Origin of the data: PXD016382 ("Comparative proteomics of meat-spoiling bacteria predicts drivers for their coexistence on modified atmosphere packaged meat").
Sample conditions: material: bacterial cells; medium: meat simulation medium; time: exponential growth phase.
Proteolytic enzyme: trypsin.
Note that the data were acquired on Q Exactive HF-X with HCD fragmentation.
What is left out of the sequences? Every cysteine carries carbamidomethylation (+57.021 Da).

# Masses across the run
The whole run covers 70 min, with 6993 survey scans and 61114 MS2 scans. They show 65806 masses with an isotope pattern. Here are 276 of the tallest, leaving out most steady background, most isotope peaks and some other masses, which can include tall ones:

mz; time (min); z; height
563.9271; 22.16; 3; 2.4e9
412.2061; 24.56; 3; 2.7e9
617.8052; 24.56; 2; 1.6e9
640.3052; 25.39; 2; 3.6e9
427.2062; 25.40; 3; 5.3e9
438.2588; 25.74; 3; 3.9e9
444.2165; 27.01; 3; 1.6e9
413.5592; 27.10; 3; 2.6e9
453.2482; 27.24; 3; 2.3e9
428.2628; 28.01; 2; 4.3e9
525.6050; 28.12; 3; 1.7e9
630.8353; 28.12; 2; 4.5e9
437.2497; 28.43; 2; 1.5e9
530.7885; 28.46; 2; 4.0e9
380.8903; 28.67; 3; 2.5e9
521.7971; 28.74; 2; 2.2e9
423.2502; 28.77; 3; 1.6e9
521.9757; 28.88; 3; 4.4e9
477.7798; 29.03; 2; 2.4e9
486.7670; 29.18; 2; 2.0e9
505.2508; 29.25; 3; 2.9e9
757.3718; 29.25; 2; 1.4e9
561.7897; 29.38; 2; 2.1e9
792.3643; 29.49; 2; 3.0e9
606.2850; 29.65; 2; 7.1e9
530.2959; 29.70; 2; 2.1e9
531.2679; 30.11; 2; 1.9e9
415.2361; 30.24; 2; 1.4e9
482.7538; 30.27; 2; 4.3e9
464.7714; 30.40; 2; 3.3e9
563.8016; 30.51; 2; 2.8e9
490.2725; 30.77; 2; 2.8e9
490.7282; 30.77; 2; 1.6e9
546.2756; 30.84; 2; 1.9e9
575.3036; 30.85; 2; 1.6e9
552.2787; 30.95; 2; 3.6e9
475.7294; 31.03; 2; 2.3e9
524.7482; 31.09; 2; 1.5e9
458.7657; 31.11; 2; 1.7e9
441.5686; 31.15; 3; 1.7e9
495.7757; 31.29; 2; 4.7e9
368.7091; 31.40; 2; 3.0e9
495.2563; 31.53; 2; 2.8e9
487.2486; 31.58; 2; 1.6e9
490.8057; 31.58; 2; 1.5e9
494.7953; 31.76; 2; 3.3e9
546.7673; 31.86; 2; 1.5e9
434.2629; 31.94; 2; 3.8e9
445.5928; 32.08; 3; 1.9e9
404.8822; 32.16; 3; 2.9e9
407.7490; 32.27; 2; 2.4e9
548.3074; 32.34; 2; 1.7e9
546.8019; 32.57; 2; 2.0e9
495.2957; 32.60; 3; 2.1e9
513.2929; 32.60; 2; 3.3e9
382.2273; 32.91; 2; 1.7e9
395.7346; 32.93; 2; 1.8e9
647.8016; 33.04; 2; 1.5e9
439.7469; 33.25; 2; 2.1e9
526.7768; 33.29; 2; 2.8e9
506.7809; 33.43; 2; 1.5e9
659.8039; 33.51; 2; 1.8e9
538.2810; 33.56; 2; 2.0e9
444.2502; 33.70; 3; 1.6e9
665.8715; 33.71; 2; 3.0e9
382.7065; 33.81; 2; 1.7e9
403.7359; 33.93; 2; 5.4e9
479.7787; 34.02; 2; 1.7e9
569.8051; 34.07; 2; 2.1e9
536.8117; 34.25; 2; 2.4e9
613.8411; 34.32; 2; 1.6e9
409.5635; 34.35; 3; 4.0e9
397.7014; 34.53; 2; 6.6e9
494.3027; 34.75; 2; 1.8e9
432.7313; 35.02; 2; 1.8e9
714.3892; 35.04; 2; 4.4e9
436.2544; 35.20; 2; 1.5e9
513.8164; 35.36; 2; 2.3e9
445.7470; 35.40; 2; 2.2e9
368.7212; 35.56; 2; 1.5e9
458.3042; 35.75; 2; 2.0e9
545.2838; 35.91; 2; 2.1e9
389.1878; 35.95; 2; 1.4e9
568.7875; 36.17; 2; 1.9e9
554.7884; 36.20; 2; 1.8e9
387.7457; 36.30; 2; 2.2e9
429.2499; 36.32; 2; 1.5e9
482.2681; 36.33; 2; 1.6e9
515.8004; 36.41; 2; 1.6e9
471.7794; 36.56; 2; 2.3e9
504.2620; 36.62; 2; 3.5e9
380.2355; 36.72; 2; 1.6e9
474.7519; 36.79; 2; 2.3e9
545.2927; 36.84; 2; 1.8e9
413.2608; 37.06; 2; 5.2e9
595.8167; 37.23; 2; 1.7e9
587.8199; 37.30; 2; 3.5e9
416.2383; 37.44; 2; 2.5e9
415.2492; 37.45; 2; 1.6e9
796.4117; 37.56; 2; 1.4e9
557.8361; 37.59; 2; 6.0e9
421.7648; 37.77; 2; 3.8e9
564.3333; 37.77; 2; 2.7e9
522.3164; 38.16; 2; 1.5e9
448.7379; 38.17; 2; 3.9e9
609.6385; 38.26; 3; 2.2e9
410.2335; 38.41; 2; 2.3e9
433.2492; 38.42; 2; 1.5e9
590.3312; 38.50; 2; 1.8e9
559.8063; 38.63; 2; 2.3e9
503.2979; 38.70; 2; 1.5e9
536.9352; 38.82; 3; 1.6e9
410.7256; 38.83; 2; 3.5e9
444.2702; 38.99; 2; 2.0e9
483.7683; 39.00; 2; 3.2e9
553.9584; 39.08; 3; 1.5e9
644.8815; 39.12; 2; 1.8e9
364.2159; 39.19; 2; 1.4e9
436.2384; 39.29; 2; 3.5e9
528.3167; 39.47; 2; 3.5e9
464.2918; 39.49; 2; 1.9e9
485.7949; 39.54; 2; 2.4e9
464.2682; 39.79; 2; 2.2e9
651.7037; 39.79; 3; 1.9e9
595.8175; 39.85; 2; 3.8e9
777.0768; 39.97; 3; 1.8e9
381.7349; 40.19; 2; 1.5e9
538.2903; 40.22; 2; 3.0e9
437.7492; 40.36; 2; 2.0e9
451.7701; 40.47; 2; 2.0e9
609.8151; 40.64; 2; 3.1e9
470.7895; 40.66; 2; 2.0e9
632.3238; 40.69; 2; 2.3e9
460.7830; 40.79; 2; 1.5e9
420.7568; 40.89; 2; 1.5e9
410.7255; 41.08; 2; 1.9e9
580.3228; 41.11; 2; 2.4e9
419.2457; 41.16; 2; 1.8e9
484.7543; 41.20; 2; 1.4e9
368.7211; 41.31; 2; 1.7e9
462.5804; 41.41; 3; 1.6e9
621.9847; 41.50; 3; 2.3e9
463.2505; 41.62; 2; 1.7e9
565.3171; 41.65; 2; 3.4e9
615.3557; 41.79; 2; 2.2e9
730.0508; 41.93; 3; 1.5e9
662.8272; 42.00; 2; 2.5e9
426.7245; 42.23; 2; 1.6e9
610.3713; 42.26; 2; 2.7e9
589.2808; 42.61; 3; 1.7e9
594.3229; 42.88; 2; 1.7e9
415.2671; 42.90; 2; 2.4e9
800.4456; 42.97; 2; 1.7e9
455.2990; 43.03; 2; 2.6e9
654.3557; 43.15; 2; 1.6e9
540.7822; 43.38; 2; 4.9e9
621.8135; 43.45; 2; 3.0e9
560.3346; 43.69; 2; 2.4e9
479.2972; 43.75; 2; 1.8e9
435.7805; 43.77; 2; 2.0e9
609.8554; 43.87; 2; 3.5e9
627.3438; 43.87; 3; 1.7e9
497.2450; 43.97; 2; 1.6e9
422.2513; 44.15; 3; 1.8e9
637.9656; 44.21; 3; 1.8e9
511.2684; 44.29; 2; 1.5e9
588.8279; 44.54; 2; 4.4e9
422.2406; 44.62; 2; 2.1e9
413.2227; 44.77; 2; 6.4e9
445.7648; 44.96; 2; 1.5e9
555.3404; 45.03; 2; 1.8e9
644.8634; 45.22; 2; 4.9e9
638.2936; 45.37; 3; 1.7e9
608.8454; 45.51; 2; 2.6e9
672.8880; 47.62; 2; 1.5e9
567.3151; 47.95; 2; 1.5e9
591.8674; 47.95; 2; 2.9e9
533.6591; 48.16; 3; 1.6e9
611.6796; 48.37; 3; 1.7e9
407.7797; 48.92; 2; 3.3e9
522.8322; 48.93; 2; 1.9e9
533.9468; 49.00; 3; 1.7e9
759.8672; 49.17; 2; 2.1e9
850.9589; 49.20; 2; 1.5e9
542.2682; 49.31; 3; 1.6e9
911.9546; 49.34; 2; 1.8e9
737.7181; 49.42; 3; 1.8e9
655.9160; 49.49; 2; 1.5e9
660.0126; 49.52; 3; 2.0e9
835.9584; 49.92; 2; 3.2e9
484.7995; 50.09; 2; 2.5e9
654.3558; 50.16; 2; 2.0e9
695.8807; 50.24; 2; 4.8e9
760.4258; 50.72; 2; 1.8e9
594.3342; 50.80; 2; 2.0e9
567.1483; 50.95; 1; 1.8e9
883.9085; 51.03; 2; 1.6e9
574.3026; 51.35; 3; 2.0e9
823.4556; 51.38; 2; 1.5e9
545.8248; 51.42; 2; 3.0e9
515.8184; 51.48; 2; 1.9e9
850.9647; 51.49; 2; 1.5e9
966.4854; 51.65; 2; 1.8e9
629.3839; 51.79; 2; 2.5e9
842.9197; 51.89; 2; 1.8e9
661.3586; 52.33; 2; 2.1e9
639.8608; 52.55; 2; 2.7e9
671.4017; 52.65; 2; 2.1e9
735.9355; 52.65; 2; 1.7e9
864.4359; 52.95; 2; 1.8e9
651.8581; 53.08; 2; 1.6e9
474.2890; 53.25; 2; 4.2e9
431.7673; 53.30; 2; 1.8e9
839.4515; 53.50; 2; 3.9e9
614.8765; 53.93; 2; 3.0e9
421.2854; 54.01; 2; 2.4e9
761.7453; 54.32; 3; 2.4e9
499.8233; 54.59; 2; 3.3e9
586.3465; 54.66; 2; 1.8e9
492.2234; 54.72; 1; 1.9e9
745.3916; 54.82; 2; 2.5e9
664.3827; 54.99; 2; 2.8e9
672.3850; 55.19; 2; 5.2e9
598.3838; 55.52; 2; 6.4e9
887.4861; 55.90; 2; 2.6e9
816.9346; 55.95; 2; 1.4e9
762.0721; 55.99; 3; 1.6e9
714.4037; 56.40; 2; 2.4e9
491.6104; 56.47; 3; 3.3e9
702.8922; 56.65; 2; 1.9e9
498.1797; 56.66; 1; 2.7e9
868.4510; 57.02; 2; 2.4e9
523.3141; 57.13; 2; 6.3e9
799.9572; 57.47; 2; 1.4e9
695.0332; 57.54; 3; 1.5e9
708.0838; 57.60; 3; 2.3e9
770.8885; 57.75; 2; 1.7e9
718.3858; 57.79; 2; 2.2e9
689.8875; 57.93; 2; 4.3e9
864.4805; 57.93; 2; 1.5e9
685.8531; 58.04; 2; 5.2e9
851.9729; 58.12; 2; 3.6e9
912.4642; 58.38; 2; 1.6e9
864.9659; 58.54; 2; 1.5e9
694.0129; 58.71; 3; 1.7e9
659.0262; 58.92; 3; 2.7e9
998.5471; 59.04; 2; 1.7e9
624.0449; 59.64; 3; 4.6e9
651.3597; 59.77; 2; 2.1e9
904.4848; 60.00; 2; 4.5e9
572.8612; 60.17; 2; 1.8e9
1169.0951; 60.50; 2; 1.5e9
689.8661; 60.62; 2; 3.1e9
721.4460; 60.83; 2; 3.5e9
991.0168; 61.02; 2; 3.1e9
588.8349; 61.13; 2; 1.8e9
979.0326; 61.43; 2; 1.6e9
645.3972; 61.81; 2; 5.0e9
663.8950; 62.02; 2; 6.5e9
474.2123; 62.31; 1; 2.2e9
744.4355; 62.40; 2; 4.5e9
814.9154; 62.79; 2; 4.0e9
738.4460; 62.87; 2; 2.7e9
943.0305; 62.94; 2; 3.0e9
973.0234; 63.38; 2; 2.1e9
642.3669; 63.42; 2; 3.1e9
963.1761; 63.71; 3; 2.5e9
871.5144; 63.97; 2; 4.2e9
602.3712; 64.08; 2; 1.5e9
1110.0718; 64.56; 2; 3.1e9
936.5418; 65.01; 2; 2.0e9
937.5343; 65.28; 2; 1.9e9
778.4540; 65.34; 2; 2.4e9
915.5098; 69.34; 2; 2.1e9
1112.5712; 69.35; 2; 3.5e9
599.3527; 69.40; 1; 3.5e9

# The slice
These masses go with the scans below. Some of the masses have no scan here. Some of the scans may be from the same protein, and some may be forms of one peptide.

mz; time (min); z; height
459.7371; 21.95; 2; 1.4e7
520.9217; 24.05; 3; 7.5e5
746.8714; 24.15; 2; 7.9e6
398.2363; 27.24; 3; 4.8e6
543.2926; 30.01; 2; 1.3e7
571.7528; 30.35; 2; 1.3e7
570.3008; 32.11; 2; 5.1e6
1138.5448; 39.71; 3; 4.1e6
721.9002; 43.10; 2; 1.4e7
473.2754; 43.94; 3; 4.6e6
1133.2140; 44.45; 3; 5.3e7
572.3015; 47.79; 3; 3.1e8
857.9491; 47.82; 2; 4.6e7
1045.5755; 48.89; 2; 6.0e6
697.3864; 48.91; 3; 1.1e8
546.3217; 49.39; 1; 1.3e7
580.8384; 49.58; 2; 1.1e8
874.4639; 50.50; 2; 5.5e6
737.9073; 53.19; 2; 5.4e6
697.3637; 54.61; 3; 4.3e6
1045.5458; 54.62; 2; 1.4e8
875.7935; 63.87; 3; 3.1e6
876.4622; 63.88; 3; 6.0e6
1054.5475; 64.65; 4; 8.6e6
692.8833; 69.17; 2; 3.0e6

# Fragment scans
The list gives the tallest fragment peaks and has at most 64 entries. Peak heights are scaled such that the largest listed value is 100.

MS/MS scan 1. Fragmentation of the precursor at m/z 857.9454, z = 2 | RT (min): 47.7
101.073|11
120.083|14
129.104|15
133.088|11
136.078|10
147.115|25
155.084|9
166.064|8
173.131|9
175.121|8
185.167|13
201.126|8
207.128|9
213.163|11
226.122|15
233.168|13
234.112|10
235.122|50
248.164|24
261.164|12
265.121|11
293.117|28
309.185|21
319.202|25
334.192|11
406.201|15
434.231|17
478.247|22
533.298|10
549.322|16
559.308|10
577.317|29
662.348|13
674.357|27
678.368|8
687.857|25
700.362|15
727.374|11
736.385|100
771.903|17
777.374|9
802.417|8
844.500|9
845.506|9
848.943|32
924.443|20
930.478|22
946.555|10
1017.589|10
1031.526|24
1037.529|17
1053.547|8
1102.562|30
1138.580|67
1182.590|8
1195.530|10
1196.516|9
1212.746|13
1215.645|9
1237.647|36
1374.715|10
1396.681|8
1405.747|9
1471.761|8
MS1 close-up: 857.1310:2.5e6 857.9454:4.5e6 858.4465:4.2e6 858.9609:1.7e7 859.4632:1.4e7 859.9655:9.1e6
Call: ATAPHVTLFDEVDATK (confidence 99%)
Protein: Dihydrolipoamide acetyltransferase component of pyruvate dehydrogenase complex (CKN69_11240, A0A7Z8G3R1)
Labelled peaks: imm F 120.083, y1-H2O 129.104, y1 147.115, b2-H2O 155.084, internal VT-CO 173.131, internal VT 201.126, internal PH-CO 207.128, b3-H2O 226.122, internal LF-CO 233.168, internal PH 235.122, y2 248.164, internal LF 261.164, y3 319.202, internal PHV 334.192, y4 434.231, b5 478.247, y5 533.298, a6 549.322, b6-H2O 559.308, b6 577.317, y6 662.348, b7 678.368, y12++ 687.857, y13-H2O++ 727.374, y13++ 736.385, y14++ 771.903, y7 777.374, p-H2O++ 848.943, y8 924.443, y9 1037.529, b10 1053.547, y10 1138.580, b11 1182.590, y11 1237.647, y12 1374.715, b13 1396.681, y13 1471.761

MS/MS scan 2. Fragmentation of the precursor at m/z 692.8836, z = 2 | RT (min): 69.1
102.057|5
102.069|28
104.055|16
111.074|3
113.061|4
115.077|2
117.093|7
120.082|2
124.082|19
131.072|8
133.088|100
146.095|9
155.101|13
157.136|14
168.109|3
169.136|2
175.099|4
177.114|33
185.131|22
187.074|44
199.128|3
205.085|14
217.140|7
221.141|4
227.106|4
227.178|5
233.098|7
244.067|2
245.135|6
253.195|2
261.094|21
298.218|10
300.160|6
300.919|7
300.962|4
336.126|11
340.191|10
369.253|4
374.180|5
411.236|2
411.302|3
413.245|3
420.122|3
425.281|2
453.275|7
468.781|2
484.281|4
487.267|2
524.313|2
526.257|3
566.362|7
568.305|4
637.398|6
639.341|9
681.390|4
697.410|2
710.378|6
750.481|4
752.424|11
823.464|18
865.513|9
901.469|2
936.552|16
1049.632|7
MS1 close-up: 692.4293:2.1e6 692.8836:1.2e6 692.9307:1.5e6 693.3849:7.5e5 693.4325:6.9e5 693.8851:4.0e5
Call: ALLADPELLLMEG (confidence 99%)
Protein: Dihydrolipoamide acetyltransferase component of pyruvate dehydrogenase complex (CKN69_11240, A0A7Z8G3R1)
Labelled peaks: imm E 102.057, imm M 104.055, a2 157.136, b2 185.131, y2-H2O 187.074, y2 205.085, b3 298.218, internal LAD 300.160, y3 336.126, internal PEL 340.191, b4 369.253, internal LME 374.180, internal LLAD 413.245, internal PELL 453.275, b5 484.281, internal LLME 487.267, internal PELLL 566.362, b7 710.378, b8 823.464, y8 901.469, b9 936.552, b10 1049.632

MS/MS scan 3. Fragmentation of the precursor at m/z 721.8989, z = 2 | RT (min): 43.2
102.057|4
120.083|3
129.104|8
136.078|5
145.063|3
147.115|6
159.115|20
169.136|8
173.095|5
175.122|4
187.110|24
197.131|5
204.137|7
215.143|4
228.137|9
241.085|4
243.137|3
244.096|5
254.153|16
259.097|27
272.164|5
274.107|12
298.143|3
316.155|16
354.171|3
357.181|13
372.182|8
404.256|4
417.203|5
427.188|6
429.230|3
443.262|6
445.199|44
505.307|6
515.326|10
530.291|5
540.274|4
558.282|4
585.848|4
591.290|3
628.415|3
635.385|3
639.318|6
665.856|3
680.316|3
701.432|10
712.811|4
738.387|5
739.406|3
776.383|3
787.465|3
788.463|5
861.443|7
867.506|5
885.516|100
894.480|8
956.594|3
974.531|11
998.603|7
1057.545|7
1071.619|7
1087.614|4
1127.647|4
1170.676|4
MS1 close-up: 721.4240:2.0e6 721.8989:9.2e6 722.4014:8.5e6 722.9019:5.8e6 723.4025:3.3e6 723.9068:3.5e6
Call: SVEEIPSPVTGTVK (confidence 99%)
Protein: Dihydrolipoamide acetyltransferase component of pyruvate dehydrogenase complex (CKN69_11240, A0A7Z8G3R1)
Labelled peaks: imm E 102.057, y1-H2O 129.104, y1 147.115, a2 159.115, internal PV-CO 169.136, b2 187.110, internal PV 197.131, internal EI-CO 215.143, internal EE-H2O 241.085, internal EI 243.137, internal EE 259.097, b3-H2O 298.143, b3 316.155, internal EEI-H2O 354.171, internal EEI 372.182, y4 404.256, a4 417.203, b4-H2O 427.188, y9++ 443.262, b4 445.199, y5 505.307, a5 530.291, b5-H2O 540.274, b5 558.282, y7 701.432, y8 788.463, y9-H2O 867.506, y9 885.516, y10 998.603, y11 1127.647
Probable second peptide in the scan: ATVVDAEKLPTLGK, charge 2, m/z 721.43; its peaks: b2 173.095, y2 204.137, b3 272.164, y5 515.326, y6 628.415, y9 956.594, y10 1071.619

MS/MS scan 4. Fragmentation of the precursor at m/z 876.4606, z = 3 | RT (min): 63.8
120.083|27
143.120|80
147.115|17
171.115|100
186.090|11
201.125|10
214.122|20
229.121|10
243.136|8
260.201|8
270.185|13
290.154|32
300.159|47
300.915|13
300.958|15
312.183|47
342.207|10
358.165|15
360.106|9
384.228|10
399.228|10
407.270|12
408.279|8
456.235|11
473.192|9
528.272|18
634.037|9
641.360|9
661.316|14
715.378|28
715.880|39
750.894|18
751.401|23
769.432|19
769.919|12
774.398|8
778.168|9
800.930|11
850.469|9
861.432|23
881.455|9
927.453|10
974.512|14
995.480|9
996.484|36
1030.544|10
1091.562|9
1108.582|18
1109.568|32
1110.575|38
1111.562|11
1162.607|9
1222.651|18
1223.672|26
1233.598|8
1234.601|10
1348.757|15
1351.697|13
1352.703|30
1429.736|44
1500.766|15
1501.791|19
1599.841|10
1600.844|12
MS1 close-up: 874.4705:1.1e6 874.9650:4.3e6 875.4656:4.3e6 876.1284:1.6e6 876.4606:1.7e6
Call: AVVNADDEIVVAPVMQLSLSFDHR with an M+2 precursor (confidence 98%)
Protein: a variant or close relative of Dihydrolipoamide acetyltransferase component of pyruvate dehydrogenase complex (CKN69_11240, A0A7Z8G3R1)
Labelled peaks: imm F 120.083, a2 143.120, b2 171.115, b3 270.185, y2 312.183, internal EIV 342.207, internal DEI 358.165, internal DDE 360.106, b4 384.228, internal PVMQ 456.235, internal DDEI 473.192, y5 661.316, y12++ 715.378, y12++ 13C 715.880, y13++ 750.894, y13++ 13C 751.401, y6 774.398, y7 861.432, b9 927.453, y8 974.512, b11-NH3 1108.582, y10 1233.598, y10 13C 1234.601, y12 1429.736, y13 1500.766, y14 1599.841, y14 13C 1600.844

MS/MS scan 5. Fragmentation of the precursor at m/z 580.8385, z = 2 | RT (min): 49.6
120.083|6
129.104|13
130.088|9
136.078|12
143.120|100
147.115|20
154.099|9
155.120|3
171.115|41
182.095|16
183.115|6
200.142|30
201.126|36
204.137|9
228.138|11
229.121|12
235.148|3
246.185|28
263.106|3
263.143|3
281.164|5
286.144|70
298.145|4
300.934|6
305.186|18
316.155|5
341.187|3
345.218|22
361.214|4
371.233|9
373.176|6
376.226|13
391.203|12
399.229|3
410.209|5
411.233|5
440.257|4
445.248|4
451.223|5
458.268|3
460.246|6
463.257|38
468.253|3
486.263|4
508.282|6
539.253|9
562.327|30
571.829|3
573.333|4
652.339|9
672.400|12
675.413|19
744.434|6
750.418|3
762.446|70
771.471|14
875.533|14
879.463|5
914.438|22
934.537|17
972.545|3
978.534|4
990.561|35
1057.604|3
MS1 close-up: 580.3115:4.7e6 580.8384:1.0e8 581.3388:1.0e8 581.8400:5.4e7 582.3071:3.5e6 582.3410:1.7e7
Call: GIDISLVSATGK (confidence 99%)
Protein: Dihydrolipoamide acetyltransferase component of pyruvate dehydrogenase complex (CKN69_11240, A0A7Z8G3R1)
Labelled peaks: y1-H2O 129.104, y1-NH3 130.088, a2 143.120, y1 147.115, b2 171.115, internal IS-H2O 183.115, internal IS 201.126, y2 204.137, internal ID 229.121, b3 286.144, internal DIS-H2O 298.145, y3 305.186, internal DIS 316.155, a4 371.233, y4 376.226, b4 399.229, y5-H2O 445.248, a5 458.268, y5 463.257, b5-H2O 468.253, b5 486.263, y6 562.327, p-H2O++ 571.829, y7 675.413, y8-H2O 744.434, y8 762.446, y9 875.533, y10-H2O 972.545, y10 990.561
Probable second peptide in the scan: NLYVVIDPTK, charge 2, m/z 581.34; its peaks: b2 228.138, y3 345.218, b3 391.203, y4 460.246, y5 573.333, y6 672.400, y7 771.471, y8 934.537

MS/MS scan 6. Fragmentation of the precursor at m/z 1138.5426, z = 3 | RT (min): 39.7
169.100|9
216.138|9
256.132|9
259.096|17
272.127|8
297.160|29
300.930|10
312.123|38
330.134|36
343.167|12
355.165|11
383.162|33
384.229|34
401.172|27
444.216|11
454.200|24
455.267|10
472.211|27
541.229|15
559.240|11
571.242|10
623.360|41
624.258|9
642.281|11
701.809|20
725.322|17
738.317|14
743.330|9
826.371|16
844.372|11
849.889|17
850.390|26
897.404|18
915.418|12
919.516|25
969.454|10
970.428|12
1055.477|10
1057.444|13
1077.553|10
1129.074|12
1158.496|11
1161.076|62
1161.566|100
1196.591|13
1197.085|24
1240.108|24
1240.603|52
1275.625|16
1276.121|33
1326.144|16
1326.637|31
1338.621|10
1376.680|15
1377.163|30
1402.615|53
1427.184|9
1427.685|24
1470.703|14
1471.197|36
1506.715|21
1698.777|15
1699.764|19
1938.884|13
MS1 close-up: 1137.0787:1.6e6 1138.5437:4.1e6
Call: EEAAASTTTASAPASKPAAPAQ[Deamidated]PFTSTMGEM[Oxidation]ETR with an M+1 precursor (confidence 45%); alternatively EEAAASTTTASAPASKPAAPAQPFTSTMGEM[Oxidation]ETR with an M+2 precursor (confidence 40%)
Either deamidation, or the instrument picked a heavier isotope.
Protein: Dihydrolipoamide acetyltransferase component of pyruvate dehydrogenase complex (CKN69_11240, A0A7Z8G3R1)
Labelled peaks (top candidate): internal SAP 256.132, b2 259.096, internal EAA 272.127, b3-H2O 312.123, b3 330.134, internal EAAA 343.167, b4-H2O 383.162, internal PASK 384.229, b4 401.172, a5 444.216, b5-H2O 454.200, b5 472.211, b6-H2O 541.229, b6 559.240, y10-NH3++ 571.242, b7-H2O 642.281, y12++ 701.809, y6 738.317, b8-H2O 743.330, b9-H2O 844.372, y15++ 850.390, b10-H2O 915.418, y9 1057.444, y10 1158.496, y22++ 1161.566, y23++ 1197.085, y24++ 1240.603, y25++ 1276.121, y26++ 1326.637, y12-CH4SO 1338.621, y27++ 1377.163, y12 1402.615, y28++ 1427.685, y29++ 1471.197, y30++ 1506.715, y15 1699.764, y18 1938.884

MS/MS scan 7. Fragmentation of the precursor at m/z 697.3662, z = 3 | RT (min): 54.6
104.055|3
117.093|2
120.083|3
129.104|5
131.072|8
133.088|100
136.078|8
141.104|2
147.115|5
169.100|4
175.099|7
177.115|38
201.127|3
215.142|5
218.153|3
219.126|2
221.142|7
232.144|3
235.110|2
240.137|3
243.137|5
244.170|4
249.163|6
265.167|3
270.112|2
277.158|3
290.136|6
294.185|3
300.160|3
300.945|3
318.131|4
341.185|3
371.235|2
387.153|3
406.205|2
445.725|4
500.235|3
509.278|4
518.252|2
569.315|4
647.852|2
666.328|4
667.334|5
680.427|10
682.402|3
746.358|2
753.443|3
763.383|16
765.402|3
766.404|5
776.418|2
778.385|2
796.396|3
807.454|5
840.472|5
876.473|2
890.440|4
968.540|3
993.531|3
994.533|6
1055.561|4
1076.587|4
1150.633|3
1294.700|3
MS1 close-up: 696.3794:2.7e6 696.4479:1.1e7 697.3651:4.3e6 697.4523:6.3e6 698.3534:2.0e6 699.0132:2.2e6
Call: ESAPAPTAAPAASGASALFQFK (confidence 90%)
Protein: Dihydrolipoamide acetyltransferase component of pyruvate dehydrogenase complex (CKN69_11240, A0A7Z8G3R1)
Labelled peaks: imm F 120.083, y1-H2O 129.104, y1 147.115, b3-H2O 270.112, y2-NH3 277.158, y2 294.185, y4 569.315, y13++ 647.852, y5 682.402, y6 753.443, b9-H2O 778.385, b9 796.396, y7 840.472, y9 968.540, y10 1055.561, y13 1294.700

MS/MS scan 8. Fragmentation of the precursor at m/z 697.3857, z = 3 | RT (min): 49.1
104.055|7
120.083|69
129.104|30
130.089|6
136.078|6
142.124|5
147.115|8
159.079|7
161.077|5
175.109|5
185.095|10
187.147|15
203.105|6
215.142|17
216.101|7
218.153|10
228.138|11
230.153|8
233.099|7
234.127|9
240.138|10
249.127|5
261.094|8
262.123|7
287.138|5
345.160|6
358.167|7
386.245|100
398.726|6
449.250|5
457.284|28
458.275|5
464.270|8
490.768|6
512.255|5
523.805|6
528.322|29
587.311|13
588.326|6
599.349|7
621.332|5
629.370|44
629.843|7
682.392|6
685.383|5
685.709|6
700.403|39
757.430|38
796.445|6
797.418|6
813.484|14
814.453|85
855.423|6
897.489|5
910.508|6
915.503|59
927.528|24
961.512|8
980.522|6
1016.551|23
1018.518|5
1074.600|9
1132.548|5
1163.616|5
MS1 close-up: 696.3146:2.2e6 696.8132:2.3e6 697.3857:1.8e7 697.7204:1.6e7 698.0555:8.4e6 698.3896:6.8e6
Call: ITKEDILNFTTGGATAAPAAK (confidence 99%)
Protein: Dihydrolipoamide acetyltransferase component of pyruvate dehydrogenase complex (CKN69_11240, A0A7Z8G3R1)
Labelled peaks: imm F 120.083, y1-H2O 129.104, y1-NH3 130.089, y1 147.115, internal TG 159.079, internal TT-CO 175.109, internal TT-H2O 185.095, a2 187.147, internal TT 203.105, b2 215.142, internal TGG 216.101, y2 218.153, internal LN 228.138, internal TK 230.153, internal NF-CO 234.127, internal AAP 240.138, internal FT 249.127, internal NF 262.123, internal TGGA 287.138, internal EDI 358.167, y4 386.245, y11-H2O++ 449.250, y5 457.284, b8++ 464.270, y6 528.322, b5 587.311, b10++ 588.326, y7 629.370, b11-H2O++ 629.843, y8-H2O 682.392, y8 700.403, y9 757.430, b7 813.484, y10 814.453, y11-H2O 897.489, b8-NH3 910.508, y11 915.503, b8 927.528, y20-NH3++ 980.522, y12 1016.551, b9 1074.600, y13 1163.616

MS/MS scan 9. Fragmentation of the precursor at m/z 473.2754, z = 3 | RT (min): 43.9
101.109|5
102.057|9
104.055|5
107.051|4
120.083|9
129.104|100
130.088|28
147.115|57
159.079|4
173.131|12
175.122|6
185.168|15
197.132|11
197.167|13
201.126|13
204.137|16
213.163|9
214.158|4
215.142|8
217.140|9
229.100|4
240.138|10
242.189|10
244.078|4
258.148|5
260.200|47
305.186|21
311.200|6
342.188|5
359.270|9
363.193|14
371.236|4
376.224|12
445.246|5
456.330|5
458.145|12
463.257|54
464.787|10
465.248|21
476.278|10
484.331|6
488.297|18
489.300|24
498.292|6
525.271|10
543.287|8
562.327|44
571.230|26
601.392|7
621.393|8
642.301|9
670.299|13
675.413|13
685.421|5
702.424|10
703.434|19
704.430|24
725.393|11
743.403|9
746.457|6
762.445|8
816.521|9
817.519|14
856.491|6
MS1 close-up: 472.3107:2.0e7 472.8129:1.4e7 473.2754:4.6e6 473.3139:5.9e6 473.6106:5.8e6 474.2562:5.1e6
Compared with scan 5, the neutral mass is about 257.14 Da heavier. Recurring here: that scan's y1, y2, y3, y4, y5, y6, y7 and y8. Shifted by that mass: scan 5's b3 to 543.287 (b5 here), b5 to 743.403 (b7 here).
Call: EKGIDISLVSATGK (confidence 99%)
Protein: Dihydrolipoamide acetyltransferase component of pyruvate dehydrogenase complex (CKN69_11240, A0A7Z8G3R1)
Labelled peaks: imm K 101.109, a1 102.057, y1-H2O 129.104, y1-NH3 130.088, y1 147.115, y2 204.137, b2-H2O 240.138, b2 258.148, y3 305.186, internal LVSA 371.236, y4 376.224, y5-H2O 445.246, y5 463.257, b5-H2O 525.271, b5 543.287, y6 562.327, y7 675.413, b7-H2O 725.393, b7 743.403, y8 762.445, b8 856.491

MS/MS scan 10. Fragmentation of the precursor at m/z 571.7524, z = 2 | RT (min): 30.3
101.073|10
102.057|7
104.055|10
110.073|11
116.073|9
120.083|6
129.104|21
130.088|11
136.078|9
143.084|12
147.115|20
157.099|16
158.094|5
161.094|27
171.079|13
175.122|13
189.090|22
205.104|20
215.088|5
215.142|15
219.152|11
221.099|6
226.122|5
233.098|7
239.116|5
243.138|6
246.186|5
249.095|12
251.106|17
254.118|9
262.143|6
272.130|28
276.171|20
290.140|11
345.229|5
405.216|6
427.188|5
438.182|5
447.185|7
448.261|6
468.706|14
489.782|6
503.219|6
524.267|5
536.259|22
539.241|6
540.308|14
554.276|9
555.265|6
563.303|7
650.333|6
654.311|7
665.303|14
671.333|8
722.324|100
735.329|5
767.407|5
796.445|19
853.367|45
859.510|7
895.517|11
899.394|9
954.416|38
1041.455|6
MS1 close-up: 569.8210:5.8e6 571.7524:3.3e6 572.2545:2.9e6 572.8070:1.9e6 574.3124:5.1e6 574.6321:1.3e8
Call: TSTMGEMETR (confidence 99%)
Protein: Dihydrolipoamide acetyltransferase component of pyruvate dehydrogenase complex (CKN69_11240, A0A7Z8G3R1)
Labelled peaks: imm E 102.057, imm M 104.055, y1-NH3 158.094, a2 161.094, b2-H2O 171.079, y1 175.122, b2 189.090, internal TM-CO 205.104, internal TM-H2O 215.088, internal TM 233.098, a3 262.143, b3-H2O 272.130, y2 276.171, b3 290.140, y3 405.216, y7++ 427.188, y8-H2O++ 468.706, y4 536.259, y5 665.303, y6 722.324, y7 853.367, y8 954.416, y9 1041.455

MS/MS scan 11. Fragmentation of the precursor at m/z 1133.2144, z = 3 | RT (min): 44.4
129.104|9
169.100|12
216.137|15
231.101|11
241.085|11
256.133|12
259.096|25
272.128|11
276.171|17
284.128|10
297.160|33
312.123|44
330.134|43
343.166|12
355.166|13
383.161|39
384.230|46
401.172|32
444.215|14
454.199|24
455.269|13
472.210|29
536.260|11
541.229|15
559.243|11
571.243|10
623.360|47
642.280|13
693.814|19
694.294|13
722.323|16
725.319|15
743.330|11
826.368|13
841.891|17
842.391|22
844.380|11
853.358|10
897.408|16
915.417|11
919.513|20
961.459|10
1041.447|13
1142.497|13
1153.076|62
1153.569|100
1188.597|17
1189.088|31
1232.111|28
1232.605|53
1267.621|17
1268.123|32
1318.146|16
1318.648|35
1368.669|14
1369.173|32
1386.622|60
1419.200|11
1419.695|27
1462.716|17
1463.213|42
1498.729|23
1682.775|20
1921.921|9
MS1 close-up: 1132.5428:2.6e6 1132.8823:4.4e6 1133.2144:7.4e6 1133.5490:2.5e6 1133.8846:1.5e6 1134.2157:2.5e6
Call: EEAAASTTTASAPASKPAAPAQPFTSTMGEMETR with an M+2 precursor (confidence 99%)
Protein: Dihydrolipoamide acetyltransferase component of pyruvate dehydrogenase complex (CKN69_11240, A0A7Z8G3R1)
Labelled peaks: internal AP 169.100, internal SK 216.137, a2 231.101, b2-H2O 241.085, internal SAP 256.133, b2 259.096, internal EAA 272.128, y2 276.171, internal PAQ 297.160, b3-H2O 312.123, b3 330.134, internal EAAA 343.166, b4-H2O 383.161, internal PASK 384.230, b4 401.172, a5 444.215, b5-H2O 454.199, b5 472.210, y4 536.260, b6-H2O 541.229, b6 559.243, b7-H2O 642.280, y12++ 693.814, y6 722.323, b8-H2O 743.330, y15++ 841.891, y15++ 13C 842.391, b9-H2O 844.380, y7 853.358, b10-H2O 915.417, y18++ 961.459, y9 1041.447, y10 1142.497, y22++ 1153.076, y22++ 13C 1153.569, y24++ 1232.111, y24++ 13C 1232.605, y25++ 1267.621, y25++ 13C 1268.123, y26++ 1318.146, y26++ 13C 1318.648, y27++ 1368.669, y27++ 13C 1369.173, y12 1386.622, y28++ 1419.200, y28++ 13C 1419.695, y29++ 1462.716, y29++ 13C 1463.213, y15 1682.775, y18 1921.921

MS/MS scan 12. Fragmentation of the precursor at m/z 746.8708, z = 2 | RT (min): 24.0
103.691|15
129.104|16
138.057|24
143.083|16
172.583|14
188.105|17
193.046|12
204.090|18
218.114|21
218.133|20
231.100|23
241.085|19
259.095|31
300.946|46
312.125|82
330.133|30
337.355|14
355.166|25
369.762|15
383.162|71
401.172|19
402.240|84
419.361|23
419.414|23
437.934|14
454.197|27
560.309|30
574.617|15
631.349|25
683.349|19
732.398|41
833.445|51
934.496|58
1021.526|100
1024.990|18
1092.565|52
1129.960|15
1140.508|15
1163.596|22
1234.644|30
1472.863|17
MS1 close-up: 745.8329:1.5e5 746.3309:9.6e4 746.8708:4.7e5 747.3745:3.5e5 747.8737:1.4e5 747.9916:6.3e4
Call: EEAAASTTTASAPASK (confidence 99%)
Protein: Dihydrolipoamide acetyltransferase component of pyruvate dehydrogenase complex (CKN69_11240, A0A7Z8G3R1)
Labelled peaks: y1-H2O 129.104, internal AA 143.083, a2 231.100, b2-H2O 241.085, b2 259.095, b3-H2O 312.125, b3 330.133, b4-H2O 383.162, b4 401.172, y4 402.240, b5-H2O 454.197, y6 560.309, y7 631.349, y8 732.398, y9 833.445, y10 934.496, y11 1021.526, y12 1092.565, y13 1163.596, y14 1234.644

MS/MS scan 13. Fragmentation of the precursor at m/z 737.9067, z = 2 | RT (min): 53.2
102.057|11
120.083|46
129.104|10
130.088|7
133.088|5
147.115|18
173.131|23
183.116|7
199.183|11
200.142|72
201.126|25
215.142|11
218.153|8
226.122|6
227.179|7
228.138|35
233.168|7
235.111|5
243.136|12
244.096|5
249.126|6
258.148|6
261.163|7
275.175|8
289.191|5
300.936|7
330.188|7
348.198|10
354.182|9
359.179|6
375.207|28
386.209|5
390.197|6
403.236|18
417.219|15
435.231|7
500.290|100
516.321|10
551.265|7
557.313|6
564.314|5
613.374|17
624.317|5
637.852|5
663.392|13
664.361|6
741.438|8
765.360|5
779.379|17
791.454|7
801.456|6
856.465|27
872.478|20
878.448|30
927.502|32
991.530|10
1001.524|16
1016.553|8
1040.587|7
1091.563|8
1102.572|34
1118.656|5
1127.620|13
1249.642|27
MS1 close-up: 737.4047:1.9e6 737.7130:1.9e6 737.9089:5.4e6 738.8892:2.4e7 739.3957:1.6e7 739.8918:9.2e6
Call: SIFSIAGEITTHAK (confidence 99%)
Protein: Dihydrolipoamide acetyltransferase component of pyruvate dehydrogenase complex (CKN69_11240, A0A7Z8G3R1)
Labelled peaks: imm E 102.057, imm F 120.083, y1-H2O 129.104, y1-NH3 130.088, y1 147.115, a2 173.131, b2-H2O 183.116, y2-H2O 200.142, b2 201.126, y2 218.153, b3-H2O 330.188, b3 348.198, b4-H2O 417.219, b4 435.231, y5 557.313, y11++ 564.314, y12++ 637.852, y8 856.465, y9 927.502, y10 1040.587, y11 1127.620
Probable second peptide in the scan: NLFTEMQLPQQK, charge 2, m/z 738.89; its peaks: b2 228.138, y2 275.175, b3 375.207, y3 403.236, y4 500.290, y5 613.374, y6 741.438, y7 872.478, y8 1001.524, y9 1102.572, y10 1249.642

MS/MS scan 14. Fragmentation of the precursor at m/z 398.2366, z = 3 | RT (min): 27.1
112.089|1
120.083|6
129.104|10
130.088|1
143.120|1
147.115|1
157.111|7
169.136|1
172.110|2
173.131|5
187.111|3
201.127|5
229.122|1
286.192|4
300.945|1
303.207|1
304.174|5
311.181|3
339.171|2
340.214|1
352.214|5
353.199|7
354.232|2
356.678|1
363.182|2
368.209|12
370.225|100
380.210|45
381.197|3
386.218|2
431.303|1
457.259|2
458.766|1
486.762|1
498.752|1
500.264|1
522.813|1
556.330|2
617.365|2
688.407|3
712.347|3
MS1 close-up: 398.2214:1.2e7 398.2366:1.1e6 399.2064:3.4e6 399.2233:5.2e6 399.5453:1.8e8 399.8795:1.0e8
Call: FKDIAADKGVK with an M+1 precursor (confidence 90%)
Protein: Dihydrolipoamide acetyltransferase component of pyruvate dehydrogenase complex (CKN69_11240, A0A7Z8G3R1)
Labelled peaks: imm F 120.083, y1-H2O 129.104, y1-NH3 130.088, y1 147.115, y3 303.207, b7++ 381.197, y4 431.303, y9++ 458.766, y10++ 522.813, y6 617.365, y7 688.407

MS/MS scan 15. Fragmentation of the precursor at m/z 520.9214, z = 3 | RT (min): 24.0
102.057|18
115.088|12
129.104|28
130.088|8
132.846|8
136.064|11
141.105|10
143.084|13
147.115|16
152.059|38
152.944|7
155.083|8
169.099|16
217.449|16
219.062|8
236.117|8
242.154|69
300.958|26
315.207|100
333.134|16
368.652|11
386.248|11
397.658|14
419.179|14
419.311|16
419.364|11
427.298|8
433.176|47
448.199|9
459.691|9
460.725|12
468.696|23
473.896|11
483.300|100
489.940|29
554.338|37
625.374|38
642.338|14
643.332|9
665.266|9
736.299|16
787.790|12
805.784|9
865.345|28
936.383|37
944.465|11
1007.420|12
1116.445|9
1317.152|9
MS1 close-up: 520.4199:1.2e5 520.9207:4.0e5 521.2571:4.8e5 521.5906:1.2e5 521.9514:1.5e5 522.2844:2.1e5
Call: APGHEEDEAAAPAPAK (confidence 99%)
Protein: Dihydrolipoamide acetyltransferase component of pyruvate dehydrogenase complex (CKN69_11240, A0A7Z8G3R1)
Labelled peaks: imm E 102.057, internal AA-CO 115.088, y1-H2O 129.104, y1-NH3 130.088, a2 141.105, internal AA 143.084, y1 147.115, internal PG 155.083, b2 169.099, y5++ 242.154, y3 315.207, b7++ 368.652, y4 386.248, b8++ 433.176, b9-H2O++ 459.691, b9++ 468.696, y5 483.300, y6 554.338, y7 625.374, internal PGHEED 665.266, b7 736.299, b8 865.345, b9 936.383, b10 1007.420

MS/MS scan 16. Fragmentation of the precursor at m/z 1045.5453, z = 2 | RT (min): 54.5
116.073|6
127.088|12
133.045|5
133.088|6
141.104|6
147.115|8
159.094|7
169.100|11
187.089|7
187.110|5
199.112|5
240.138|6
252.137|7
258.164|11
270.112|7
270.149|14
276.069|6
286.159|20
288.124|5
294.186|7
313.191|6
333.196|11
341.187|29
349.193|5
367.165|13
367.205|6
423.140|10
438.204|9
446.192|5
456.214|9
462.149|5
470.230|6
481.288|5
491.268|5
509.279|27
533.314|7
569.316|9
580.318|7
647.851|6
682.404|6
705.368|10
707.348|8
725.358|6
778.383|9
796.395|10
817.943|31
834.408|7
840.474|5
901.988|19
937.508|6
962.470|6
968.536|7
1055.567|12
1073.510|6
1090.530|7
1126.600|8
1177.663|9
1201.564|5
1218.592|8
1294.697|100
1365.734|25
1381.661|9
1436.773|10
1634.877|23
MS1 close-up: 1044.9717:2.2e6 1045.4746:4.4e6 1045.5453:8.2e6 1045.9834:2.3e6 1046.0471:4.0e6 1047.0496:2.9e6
The same neutral mass as scan 7, in a different charge state and at about the same time. The peaks in common include that scan's y2, y4, y5, y7, y9, y10, y13 and y13++.
Call: ESAPAPTAAPAASGASALFQFK (confidence 99%)
Protein: Dihydrolipoamide acetyltransferase component of pyruvate dehydrogenase complex (CKN69_11240, A0A7Z8G3R1)
Labelled peaks: internal AP-CO 141.104, y1 147.115, internal AP 169.100, internal PT 199.112, internal APA 240.138, internal APT-H2O 252.137, b3-H2O 270.112, internal APT 270.149, b3 288.124, y2 294.186, internal APTA 341.187, b4-H2O 367.165, internal PAPT 367.205, b5-H2O 438.204, b5 456.214, internal PAPTAA 509.279, y4 569.316, y13++ 647.851, y5 682.404, b8-H2O 707.348, b8 725.358, b9-H2O 778.383, b9 796.395, y17++ 817.943, y7 840.474, y19++ 901.988, y20++ 937.508, y9 968.536, y10 1055.567, y11 1126.600, y13 1294.697, y14 1365.734, y15 1436.773, y17 1634.877
Probable second peptide in the scan: VWCDFYQQQEGDSLWK, charge 2, m/z 1044.97; its peaks: b2 286.159, y2 333.196, b3 446.192, y4 533.314, y6 705.368, y7 834.408, y8 962.470, y9 1090.530, y10 1218.592, y11 1381.661

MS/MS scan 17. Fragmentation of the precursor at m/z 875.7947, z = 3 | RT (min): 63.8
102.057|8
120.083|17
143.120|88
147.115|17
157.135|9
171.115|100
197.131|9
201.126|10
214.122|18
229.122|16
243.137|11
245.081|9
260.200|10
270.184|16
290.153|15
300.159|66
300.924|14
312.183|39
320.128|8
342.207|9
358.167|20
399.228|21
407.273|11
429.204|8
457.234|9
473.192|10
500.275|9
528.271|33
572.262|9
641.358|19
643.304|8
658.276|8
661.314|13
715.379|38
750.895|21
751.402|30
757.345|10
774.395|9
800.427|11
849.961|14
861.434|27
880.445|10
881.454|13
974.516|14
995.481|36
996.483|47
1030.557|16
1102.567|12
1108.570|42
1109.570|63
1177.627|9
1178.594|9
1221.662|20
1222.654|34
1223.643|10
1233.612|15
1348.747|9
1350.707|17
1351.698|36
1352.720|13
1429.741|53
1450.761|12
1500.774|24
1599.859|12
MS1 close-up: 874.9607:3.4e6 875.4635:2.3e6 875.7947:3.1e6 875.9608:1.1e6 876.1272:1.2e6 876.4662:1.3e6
Call: AVVNADDEIVVAPVMQLSLSFDHR (confidence 99%)
Protein: a variant or close relative of Dihydrolipoamide acetyltransferase component of pyruvate dehydrogenase complex (CKN69_11240, A0A7Z8G3R1)
Labelled peaks: imm E 102.057, imm F 120.083, a2 143.120, b2 171.115, internal PV 197.131, internal LS 201.126, internal VN 214.122, internal EI 243.137, internal DE 245.081, b3 270.184, y2 312.183, internal EIV 342.207, internal DEI 358.167, internal DEIV 457.234, internal DDEI 473.192, y5-H2O 643.304, y5 661.314, y12++ 715.379, y13++ 750.895, y6 774.395, y14++ 800.427, y15++ 849.961, y7 861.434, y8 974.516, y9 1102.567, b11-NH3 1108.570, y21++ 1178.594, y10 1233.612, y12 1429.741, y13 1500.774, y14 1599.859
Probable second peptide in the scan: GIEVEILDESEQFLK, charge 2, m/z 874.96; its peaks: y1 147.115, y2 260.200, b3 300.159, b4 399.228, b5 528.271, b6 641.358, y6 751.402, y7 880.445, y8 995.481

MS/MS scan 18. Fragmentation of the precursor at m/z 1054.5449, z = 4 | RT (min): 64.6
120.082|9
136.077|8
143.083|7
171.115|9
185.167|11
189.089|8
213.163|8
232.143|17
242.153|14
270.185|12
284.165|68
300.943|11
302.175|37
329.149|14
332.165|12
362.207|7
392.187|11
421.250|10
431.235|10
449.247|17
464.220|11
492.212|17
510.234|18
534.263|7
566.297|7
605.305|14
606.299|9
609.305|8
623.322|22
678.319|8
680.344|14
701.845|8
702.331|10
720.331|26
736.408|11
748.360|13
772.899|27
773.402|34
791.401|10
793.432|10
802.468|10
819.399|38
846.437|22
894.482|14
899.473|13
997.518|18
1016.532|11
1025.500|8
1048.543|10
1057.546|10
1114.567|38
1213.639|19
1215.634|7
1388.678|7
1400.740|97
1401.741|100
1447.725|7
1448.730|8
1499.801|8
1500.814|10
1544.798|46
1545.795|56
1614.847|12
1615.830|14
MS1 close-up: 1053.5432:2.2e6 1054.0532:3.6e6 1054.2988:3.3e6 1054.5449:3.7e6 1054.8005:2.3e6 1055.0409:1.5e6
Call: unassigned

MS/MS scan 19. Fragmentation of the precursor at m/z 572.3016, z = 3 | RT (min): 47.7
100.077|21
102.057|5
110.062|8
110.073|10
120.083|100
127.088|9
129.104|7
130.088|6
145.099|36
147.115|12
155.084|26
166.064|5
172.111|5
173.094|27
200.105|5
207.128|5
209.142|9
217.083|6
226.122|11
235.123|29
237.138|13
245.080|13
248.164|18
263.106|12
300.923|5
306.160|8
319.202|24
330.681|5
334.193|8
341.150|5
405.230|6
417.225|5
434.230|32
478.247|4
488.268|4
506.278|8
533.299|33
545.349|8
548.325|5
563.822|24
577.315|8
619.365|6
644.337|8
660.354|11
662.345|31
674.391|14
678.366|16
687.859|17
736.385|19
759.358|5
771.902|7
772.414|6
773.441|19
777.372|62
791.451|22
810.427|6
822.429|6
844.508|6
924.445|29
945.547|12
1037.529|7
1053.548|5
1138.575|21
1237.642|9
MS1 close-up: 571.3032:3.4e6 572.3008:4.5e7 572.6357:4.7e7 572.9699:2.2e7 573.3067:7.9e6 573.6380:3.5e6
Same neutral mass as scan 1, in a different charge state and at about the same time. The peaks in common include that scan's y7, y8, y9, y10, y11, y12++, y13++ and y14++.
Call: ATAPHVTLFDEVDATK (confidence 99%)
Protein: Dihydrolipoamide acetyltransferase component of pyruvate dehydrogenase complex (CKN69_11240, A0A7Z8G3R1)
Labelled peaks: imm E 102.057, imm H 110.073, imm F 120.083, y1-H2O 129.104, y1-NH3 130.088, a2 145.099, y1 147.115, b2-H2O 155.084, b2 173.094, internal PH-CO 207.128, internal HV-CO 209.142, internal DE-CO 217.083, b3-H2O 226.122, internal PH 235.123, internal HV 237.138, internal DE 245.080, y2 248.164, internal FD 263.106, internal APH 306.160, y3 319.202, b7-H2O++ 330.681, internal PHV 334.193, internal APHV 405.230, y4 434.230, b5 478.247, y5 533.299, internal PHVTL 548.325, b6 577.315, y6-H2O 644.337, b7-H2O 660.354, y6 662.345, b7 678.366, y12++ 687.859, y13++ 736.385, y7-H2O 759.358, y14++ 771.902, b8-H2O 773.441, y7 777.372, b8 791.451, y15++ 822.429, y8 924.445, y9 1037.529, b10 1053.548, y10 1138.575, y11 1237.642

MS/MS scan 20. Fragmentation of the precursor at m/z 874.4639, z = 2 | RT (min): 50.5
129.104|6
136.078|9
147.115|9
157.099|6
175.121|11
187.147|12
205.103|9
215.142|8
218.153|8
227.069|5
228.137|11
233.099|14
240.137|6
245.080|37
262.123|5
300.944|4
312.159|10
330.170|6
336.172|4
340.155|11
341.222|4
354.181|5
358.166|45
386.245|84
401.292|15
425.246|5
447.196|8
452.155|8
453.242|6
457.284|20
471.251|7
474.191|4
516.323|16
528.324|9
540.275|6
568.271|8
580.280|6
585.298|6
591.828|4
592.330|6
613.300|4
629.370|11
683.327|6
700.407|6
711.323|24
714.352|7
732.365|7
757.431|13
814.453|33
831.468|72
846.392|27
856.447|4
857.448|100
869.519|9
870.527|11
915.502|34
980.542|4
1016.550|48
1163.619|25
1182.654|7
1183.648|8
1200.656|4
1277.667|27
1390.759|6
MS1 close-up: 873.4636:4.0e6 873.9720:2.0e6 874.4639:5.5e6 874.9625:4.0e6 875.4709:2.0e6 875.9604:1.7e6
Against scan 8, the neutral mass is about 342.22 Da lighter. Recurring here: scan 8's y6, y7, y8, y9, y10, y11, y12 and y13. Moved by the same mass: that scan's b7 to 471.251 (b4 here), b8 to 585.298 (b5 here), b9 to 732.365 (b6 here).
Call: EDILNFTTGGATAAPAAK (confidence 99%)
Protein: Dihydrolipoamide acetyltransferase component of pyruvate dehydrogenase complex (CKN69_11240, A0A7Z8G3R1)
Labelled peaks: y1-H2O 129.104, y1 147.115, y2 218.153, b2-H2O 227.069, internal LN 228.137, internal AAP 240.137, b2 245.080, internal NF 262.123, a3 330.170, b3-H2O 340.155, internal ILN 341.222, b3 358.166, y4 386.245, b4-H2O 453.242, y5 457.284, b4 471.251, y6 528.324, b5-NH3 568.271, b5 585.298, y7 629.370, y8 700.407, b6-H2O 714.352, b6 732.365, y9 757.431, y10 814.453, y11 915.502, y12 1016.550, y13 1163.619, y14 1277.667, y15 1390.759

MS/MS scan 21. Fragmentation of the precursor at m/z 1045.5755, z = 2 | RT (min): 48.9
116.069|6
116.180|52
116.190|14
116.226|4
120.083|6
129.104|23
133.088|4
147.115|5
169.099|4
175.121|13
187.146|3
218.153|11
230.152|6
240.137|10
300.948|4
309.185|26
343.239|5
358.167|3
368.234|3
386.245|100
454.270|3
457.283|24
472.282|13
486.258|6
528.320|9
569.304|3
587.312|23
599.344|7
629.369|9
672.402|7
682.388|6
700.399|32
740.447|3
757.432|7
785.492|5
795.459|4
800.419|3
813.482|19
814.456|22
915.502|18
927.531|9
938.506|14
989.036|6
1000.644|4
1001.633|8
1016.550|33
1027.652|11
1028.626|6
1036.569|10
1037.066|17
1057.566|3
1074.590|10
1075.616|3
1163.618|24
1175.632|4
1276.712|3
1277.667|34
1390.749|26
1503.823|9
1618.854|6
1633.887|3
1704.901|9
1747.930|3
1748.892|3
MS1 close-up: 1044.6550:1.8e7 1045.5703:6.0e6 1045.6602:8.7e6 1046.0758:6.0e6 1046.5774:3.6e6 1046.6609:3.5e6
The same neutral mass as scan 8, at another charge and at about the same time. Shared peaks include that scan's y5, y6, y7, y9, y10, y11, y12 and y13.
Call: ITKEDILNFTTGGATAAPAAK (confidence 95%)
Protein: Dihydrolipoamide acetyltransferase component of pyruvate dehydrogenase complex (CKN69_11240, A0A7Z8G3R1)
Labelled peaks: imm F 120.083, y1-H2O 129.104, y1 147.115, internal AP 169.099, a2 187.146, y2 218.153, internal TK 230.152, internal AAP 240.137, b3 343.239, internal EDI 358.167, y4-H2O 368.234, y4 386.245, b4-H2O 454.270, y5 457.283, b4 472.282, internal KEDI 486.258, y6 528.320, b5-H2O 569.304, b5 587.312, y7 629.369, a6 672.402, b6-H2O 682.388, b6 700.399, y9 757.432, a7 785.492, b7 813.482, y10 814.456, y11 915.502, b8 927.531, y19++ 938.506, y20++ 989.036, y12 1016.550, p-H2O++ 1036.569, p-NH3++ 1037.066, b9-NH3 1057.566, b9 1074.590, y13 1163.618, y14 1277.667, y15 1390.749, y16 1503.823, y17 1618.854, b17 1704.901

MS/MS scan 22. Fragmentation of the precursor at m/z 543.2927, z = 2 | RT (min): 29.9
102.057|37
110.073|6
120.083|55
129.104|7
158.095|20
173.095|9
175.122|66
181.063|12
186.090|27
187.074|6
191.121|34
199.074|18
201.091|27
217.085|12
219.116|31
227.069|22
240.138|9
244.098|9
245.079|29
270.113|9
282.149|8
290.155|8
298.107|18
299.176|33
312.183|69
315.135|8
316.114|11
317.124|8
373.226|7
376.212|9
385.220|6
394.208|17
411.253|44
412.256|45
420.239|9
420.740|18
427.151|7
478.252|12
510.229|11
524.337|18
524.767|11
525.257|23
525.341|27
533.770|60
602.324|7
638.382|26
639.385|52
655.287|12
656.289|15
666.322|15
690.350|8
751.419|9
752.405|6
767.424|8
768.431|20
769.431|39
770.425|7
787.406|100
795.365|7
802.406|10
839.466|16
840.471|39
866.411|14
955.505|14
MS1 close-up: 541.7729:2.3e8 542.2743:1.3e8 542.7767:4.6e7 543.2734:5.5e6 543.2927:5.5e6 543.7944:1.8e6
Call: NALPTSEPTR (confidence 98%)
Protein: Knr4/Smi1-like domain-containing protein (CKN69_08950, A0A7Z8CY14)
Labelled peaks: imm E 102.057, a2 158.095, y1 175.122, b2 186.090, b3-NH3 282.149, b3 299.176, y3 373.226, y7++ 394.208, y6 690.350, y7 787.406
Probable second peptide in the scan: EDAENLVHR, charge 2, m/z 541.77; its peaks: b2 245.079, y2 312.183, y3 411.253, y4 524.337, y5 638.382, y6 767.424

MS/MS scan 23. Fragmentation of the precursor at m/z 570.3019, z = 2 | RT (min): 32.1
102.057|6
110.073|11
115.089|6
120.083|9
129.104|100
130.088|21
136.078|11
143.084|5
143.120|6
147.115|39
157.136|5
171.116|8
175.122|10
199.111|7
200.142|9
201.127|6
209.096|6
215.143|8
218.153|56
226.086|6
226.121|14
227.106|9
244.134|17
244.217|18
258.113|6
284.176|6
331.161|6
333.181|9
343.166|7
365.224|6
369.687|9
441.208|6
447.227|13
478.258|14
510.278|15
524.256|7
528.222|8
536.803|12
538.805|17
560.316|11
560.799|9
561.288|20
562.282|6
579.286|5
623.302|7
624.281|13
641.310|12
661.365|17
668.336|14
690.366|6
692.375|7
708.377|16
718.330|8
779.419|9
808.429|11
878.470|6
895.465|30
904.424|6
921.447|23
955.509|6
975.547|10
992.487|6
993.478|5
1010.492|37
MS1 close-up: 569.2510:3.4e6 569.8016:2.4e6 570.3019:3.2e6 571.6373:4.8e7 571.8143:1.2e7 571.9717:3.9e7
Call: KDSFTLNDAK with an M+1 precursor (confidence 99%)
Protein: Knr4/Smi1-like domain-containing protein (CKN69_08950, A0A7Z8CY14)
Labelled peaks: imm F 120.083, y1-H2O 129.104, y1-NH3 130.088, y1 147.115, y2-H2O 200.142, y2-NH3 201.127, internal TL 215.143, y2 218.153, b2-H2O 226.121, b2-NH3 227.106, b2 244.134, b3 331.161, y3 333.181, internal LND 343.166, y4 447.227, y5 560.316, p-H2O++ 560.799, p-NH3++ 561.288, b5 579.286, y6 661.365, b6 692.375, y7 808.429, y8 895.465, b8-NH3 904.424, b8 921.447, b9 992.487, y9-NH3 993.478, y9 1010.492

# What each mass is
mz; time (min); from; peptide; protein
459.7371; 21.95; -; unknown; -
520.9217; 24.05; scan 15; APGHEEDEAAAPAPAK; Dihydrolipoamide acetyltransferase component of pyruvate dehydrogenase complex (A0A7Z8G3R1)
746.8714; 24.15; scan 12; EEAAASTTTASAPASK; Dihydrolipoamide acetyltransferase component of pyruvate dehydrogenase complex (A0A7Z8G3R1)
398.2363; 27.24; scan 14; FKDIAADKGVK with an M+1 precursor; Dihydrolipoamide acetyltransferase component of pyruvate dehydrogenase complex (A0A7Z8G3R1)
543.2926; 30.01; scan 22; NALPTSEPTR; Knr4/Smi1-like domain-containing protein (A0A7Z8CY14)
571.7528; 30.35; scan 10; TSTMGEMETR; Dihydrolipoamide acetyltransferase component of pyruvate dehydrogenase complex (A0A7Z8G3R1)
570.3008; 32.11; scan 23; KDSFTLNDAK with an M+1 precursor; Knr4/Smi1-like domain-containing protein (A0A7Z8CY14)
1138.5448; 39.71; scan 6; EEAAASTTTASAPASKPAAPAQ[Deamidated]PFTSTMGEM[Oxidation]ETR with an M+1 precursor (uncertain); Dihydrolipoamide acetyltransferase component of pyruvate dehydrogenase complex (A0A7Z8G3R1)
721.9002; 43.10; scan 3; SVEEIPSPVTGTVK; Dihydrolipoamide acetyltransferase component of pyruvate dehydrogenase complex (A0A7Z8G3R1)
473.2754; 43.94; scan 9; EKGIDISLVSATGK; Dihydrolipoamide acetyltransferase component of pyruvate dehydrogenase complex (A0A7Z8G3R1)
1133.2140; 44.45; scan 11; EEAAASTTTASAPASKPAAPAQPFTSTMGEMETR with an M+2 precursor; Dihydrolipoamide acetyltransferase component of pyruvate dehydrogenase complex (A0A7Z8G3R1)
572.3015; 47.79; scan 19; ATAPHVTLFDEVDATK; Dihydrolipoamide acetyltransferase component of pyruvate dehydrogenase complex (A0A7Z8G3R1)
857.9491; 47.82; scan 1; ATAPHVTLFDEVDATK; Dihydrolipoamide acetyltransferase component of pyruvate dehydrogenase complex (A0A7Z8G3R1)
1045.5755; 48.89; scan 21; ITKEDILNFTTGGATAAPAAK; Dihydrolipoamide acetyltransferase component of pyruvate dehydrogenase complex (A0A7Z8G3R1)
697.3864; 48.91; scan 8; ITKEDILNFTTGGATAAPAAK; Dihydrolipoamide acetyltransferase component of pyruvate dehydrogenase complex (A0A7Z8G3R1)
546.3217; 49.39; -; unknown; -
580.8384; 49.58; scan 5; GIDISLVSATGK; Dihydrolipoamide acetyltransferase component of pyruvate dehydrogenase complex (A0A7Z8G3R1)
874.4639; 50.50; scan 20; EDILNFTTGGATAAPAAK; Dihydrolipoamide acetyltransferase component of pyruvate dehydrogenase complex (A0A7Z8G3R1)
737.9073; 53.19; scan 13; SIFSIAGEITTHAK; Dihydrolipoamide acetyltransferase component of pyruvate dehydrogenase complex (A0A7Z8G3R1)
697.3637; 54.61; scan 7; ESAPAPTAAPAASGASALFQFK; Dihydrolipoamide acetyltransferase component of pyruvate dehydrogenase complex (A0A7Z8G3R1)
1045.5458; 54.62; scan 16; ESAPAPTAAPAASGASALFQFK; Dihydrolipoamide acetyltransferase component of pyruvate dehydrogenase complex (A0A7Z8G3R1)
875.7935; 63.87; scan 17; AVVNADDEIVVAPVMQLSLSFDHR; a variant or close relative of Dihydrolipoamide acetyltransferase component of pyruvate dehydrogenase complex (A0A7Z8G3R1)
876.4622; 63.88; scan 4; AVVNADDEIVVAPVMQLSLSFDHR with an M+2 precursor; a variant or close relative of Dihydrolipoamide acetyltransferase component of pyruvate dehydrogenase complex (A0A7Z8G3R1)
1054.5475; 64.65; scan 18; unknown; -
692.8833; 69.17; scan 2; ALLADPELLLMEG; Dihydrolipoamide acetyltransferase component of pyruvate dehydrogenase complex (A0A7Z8G3R1)

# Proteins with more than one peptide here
- Scans 1, 2, 3, 4, 5, 6, 7, 8, 9, 10, 11, 12, 13, 14, 15, 16, 17, 19, 20 and 21: 15 peptides of Dihydrolipoamide acetyltransferase component of pyruvate dehydrogenase complex (CKN69_11240, A0A7Z8G3R1) or of its close relatives.
- Scans 22 and 23: 2 peptides of Knr4/Smi1-like domain-containing protein (CKN69_08950, A0A7Z8CY14). These scans cover residues 49-58 and 148-157 of its 259 residues.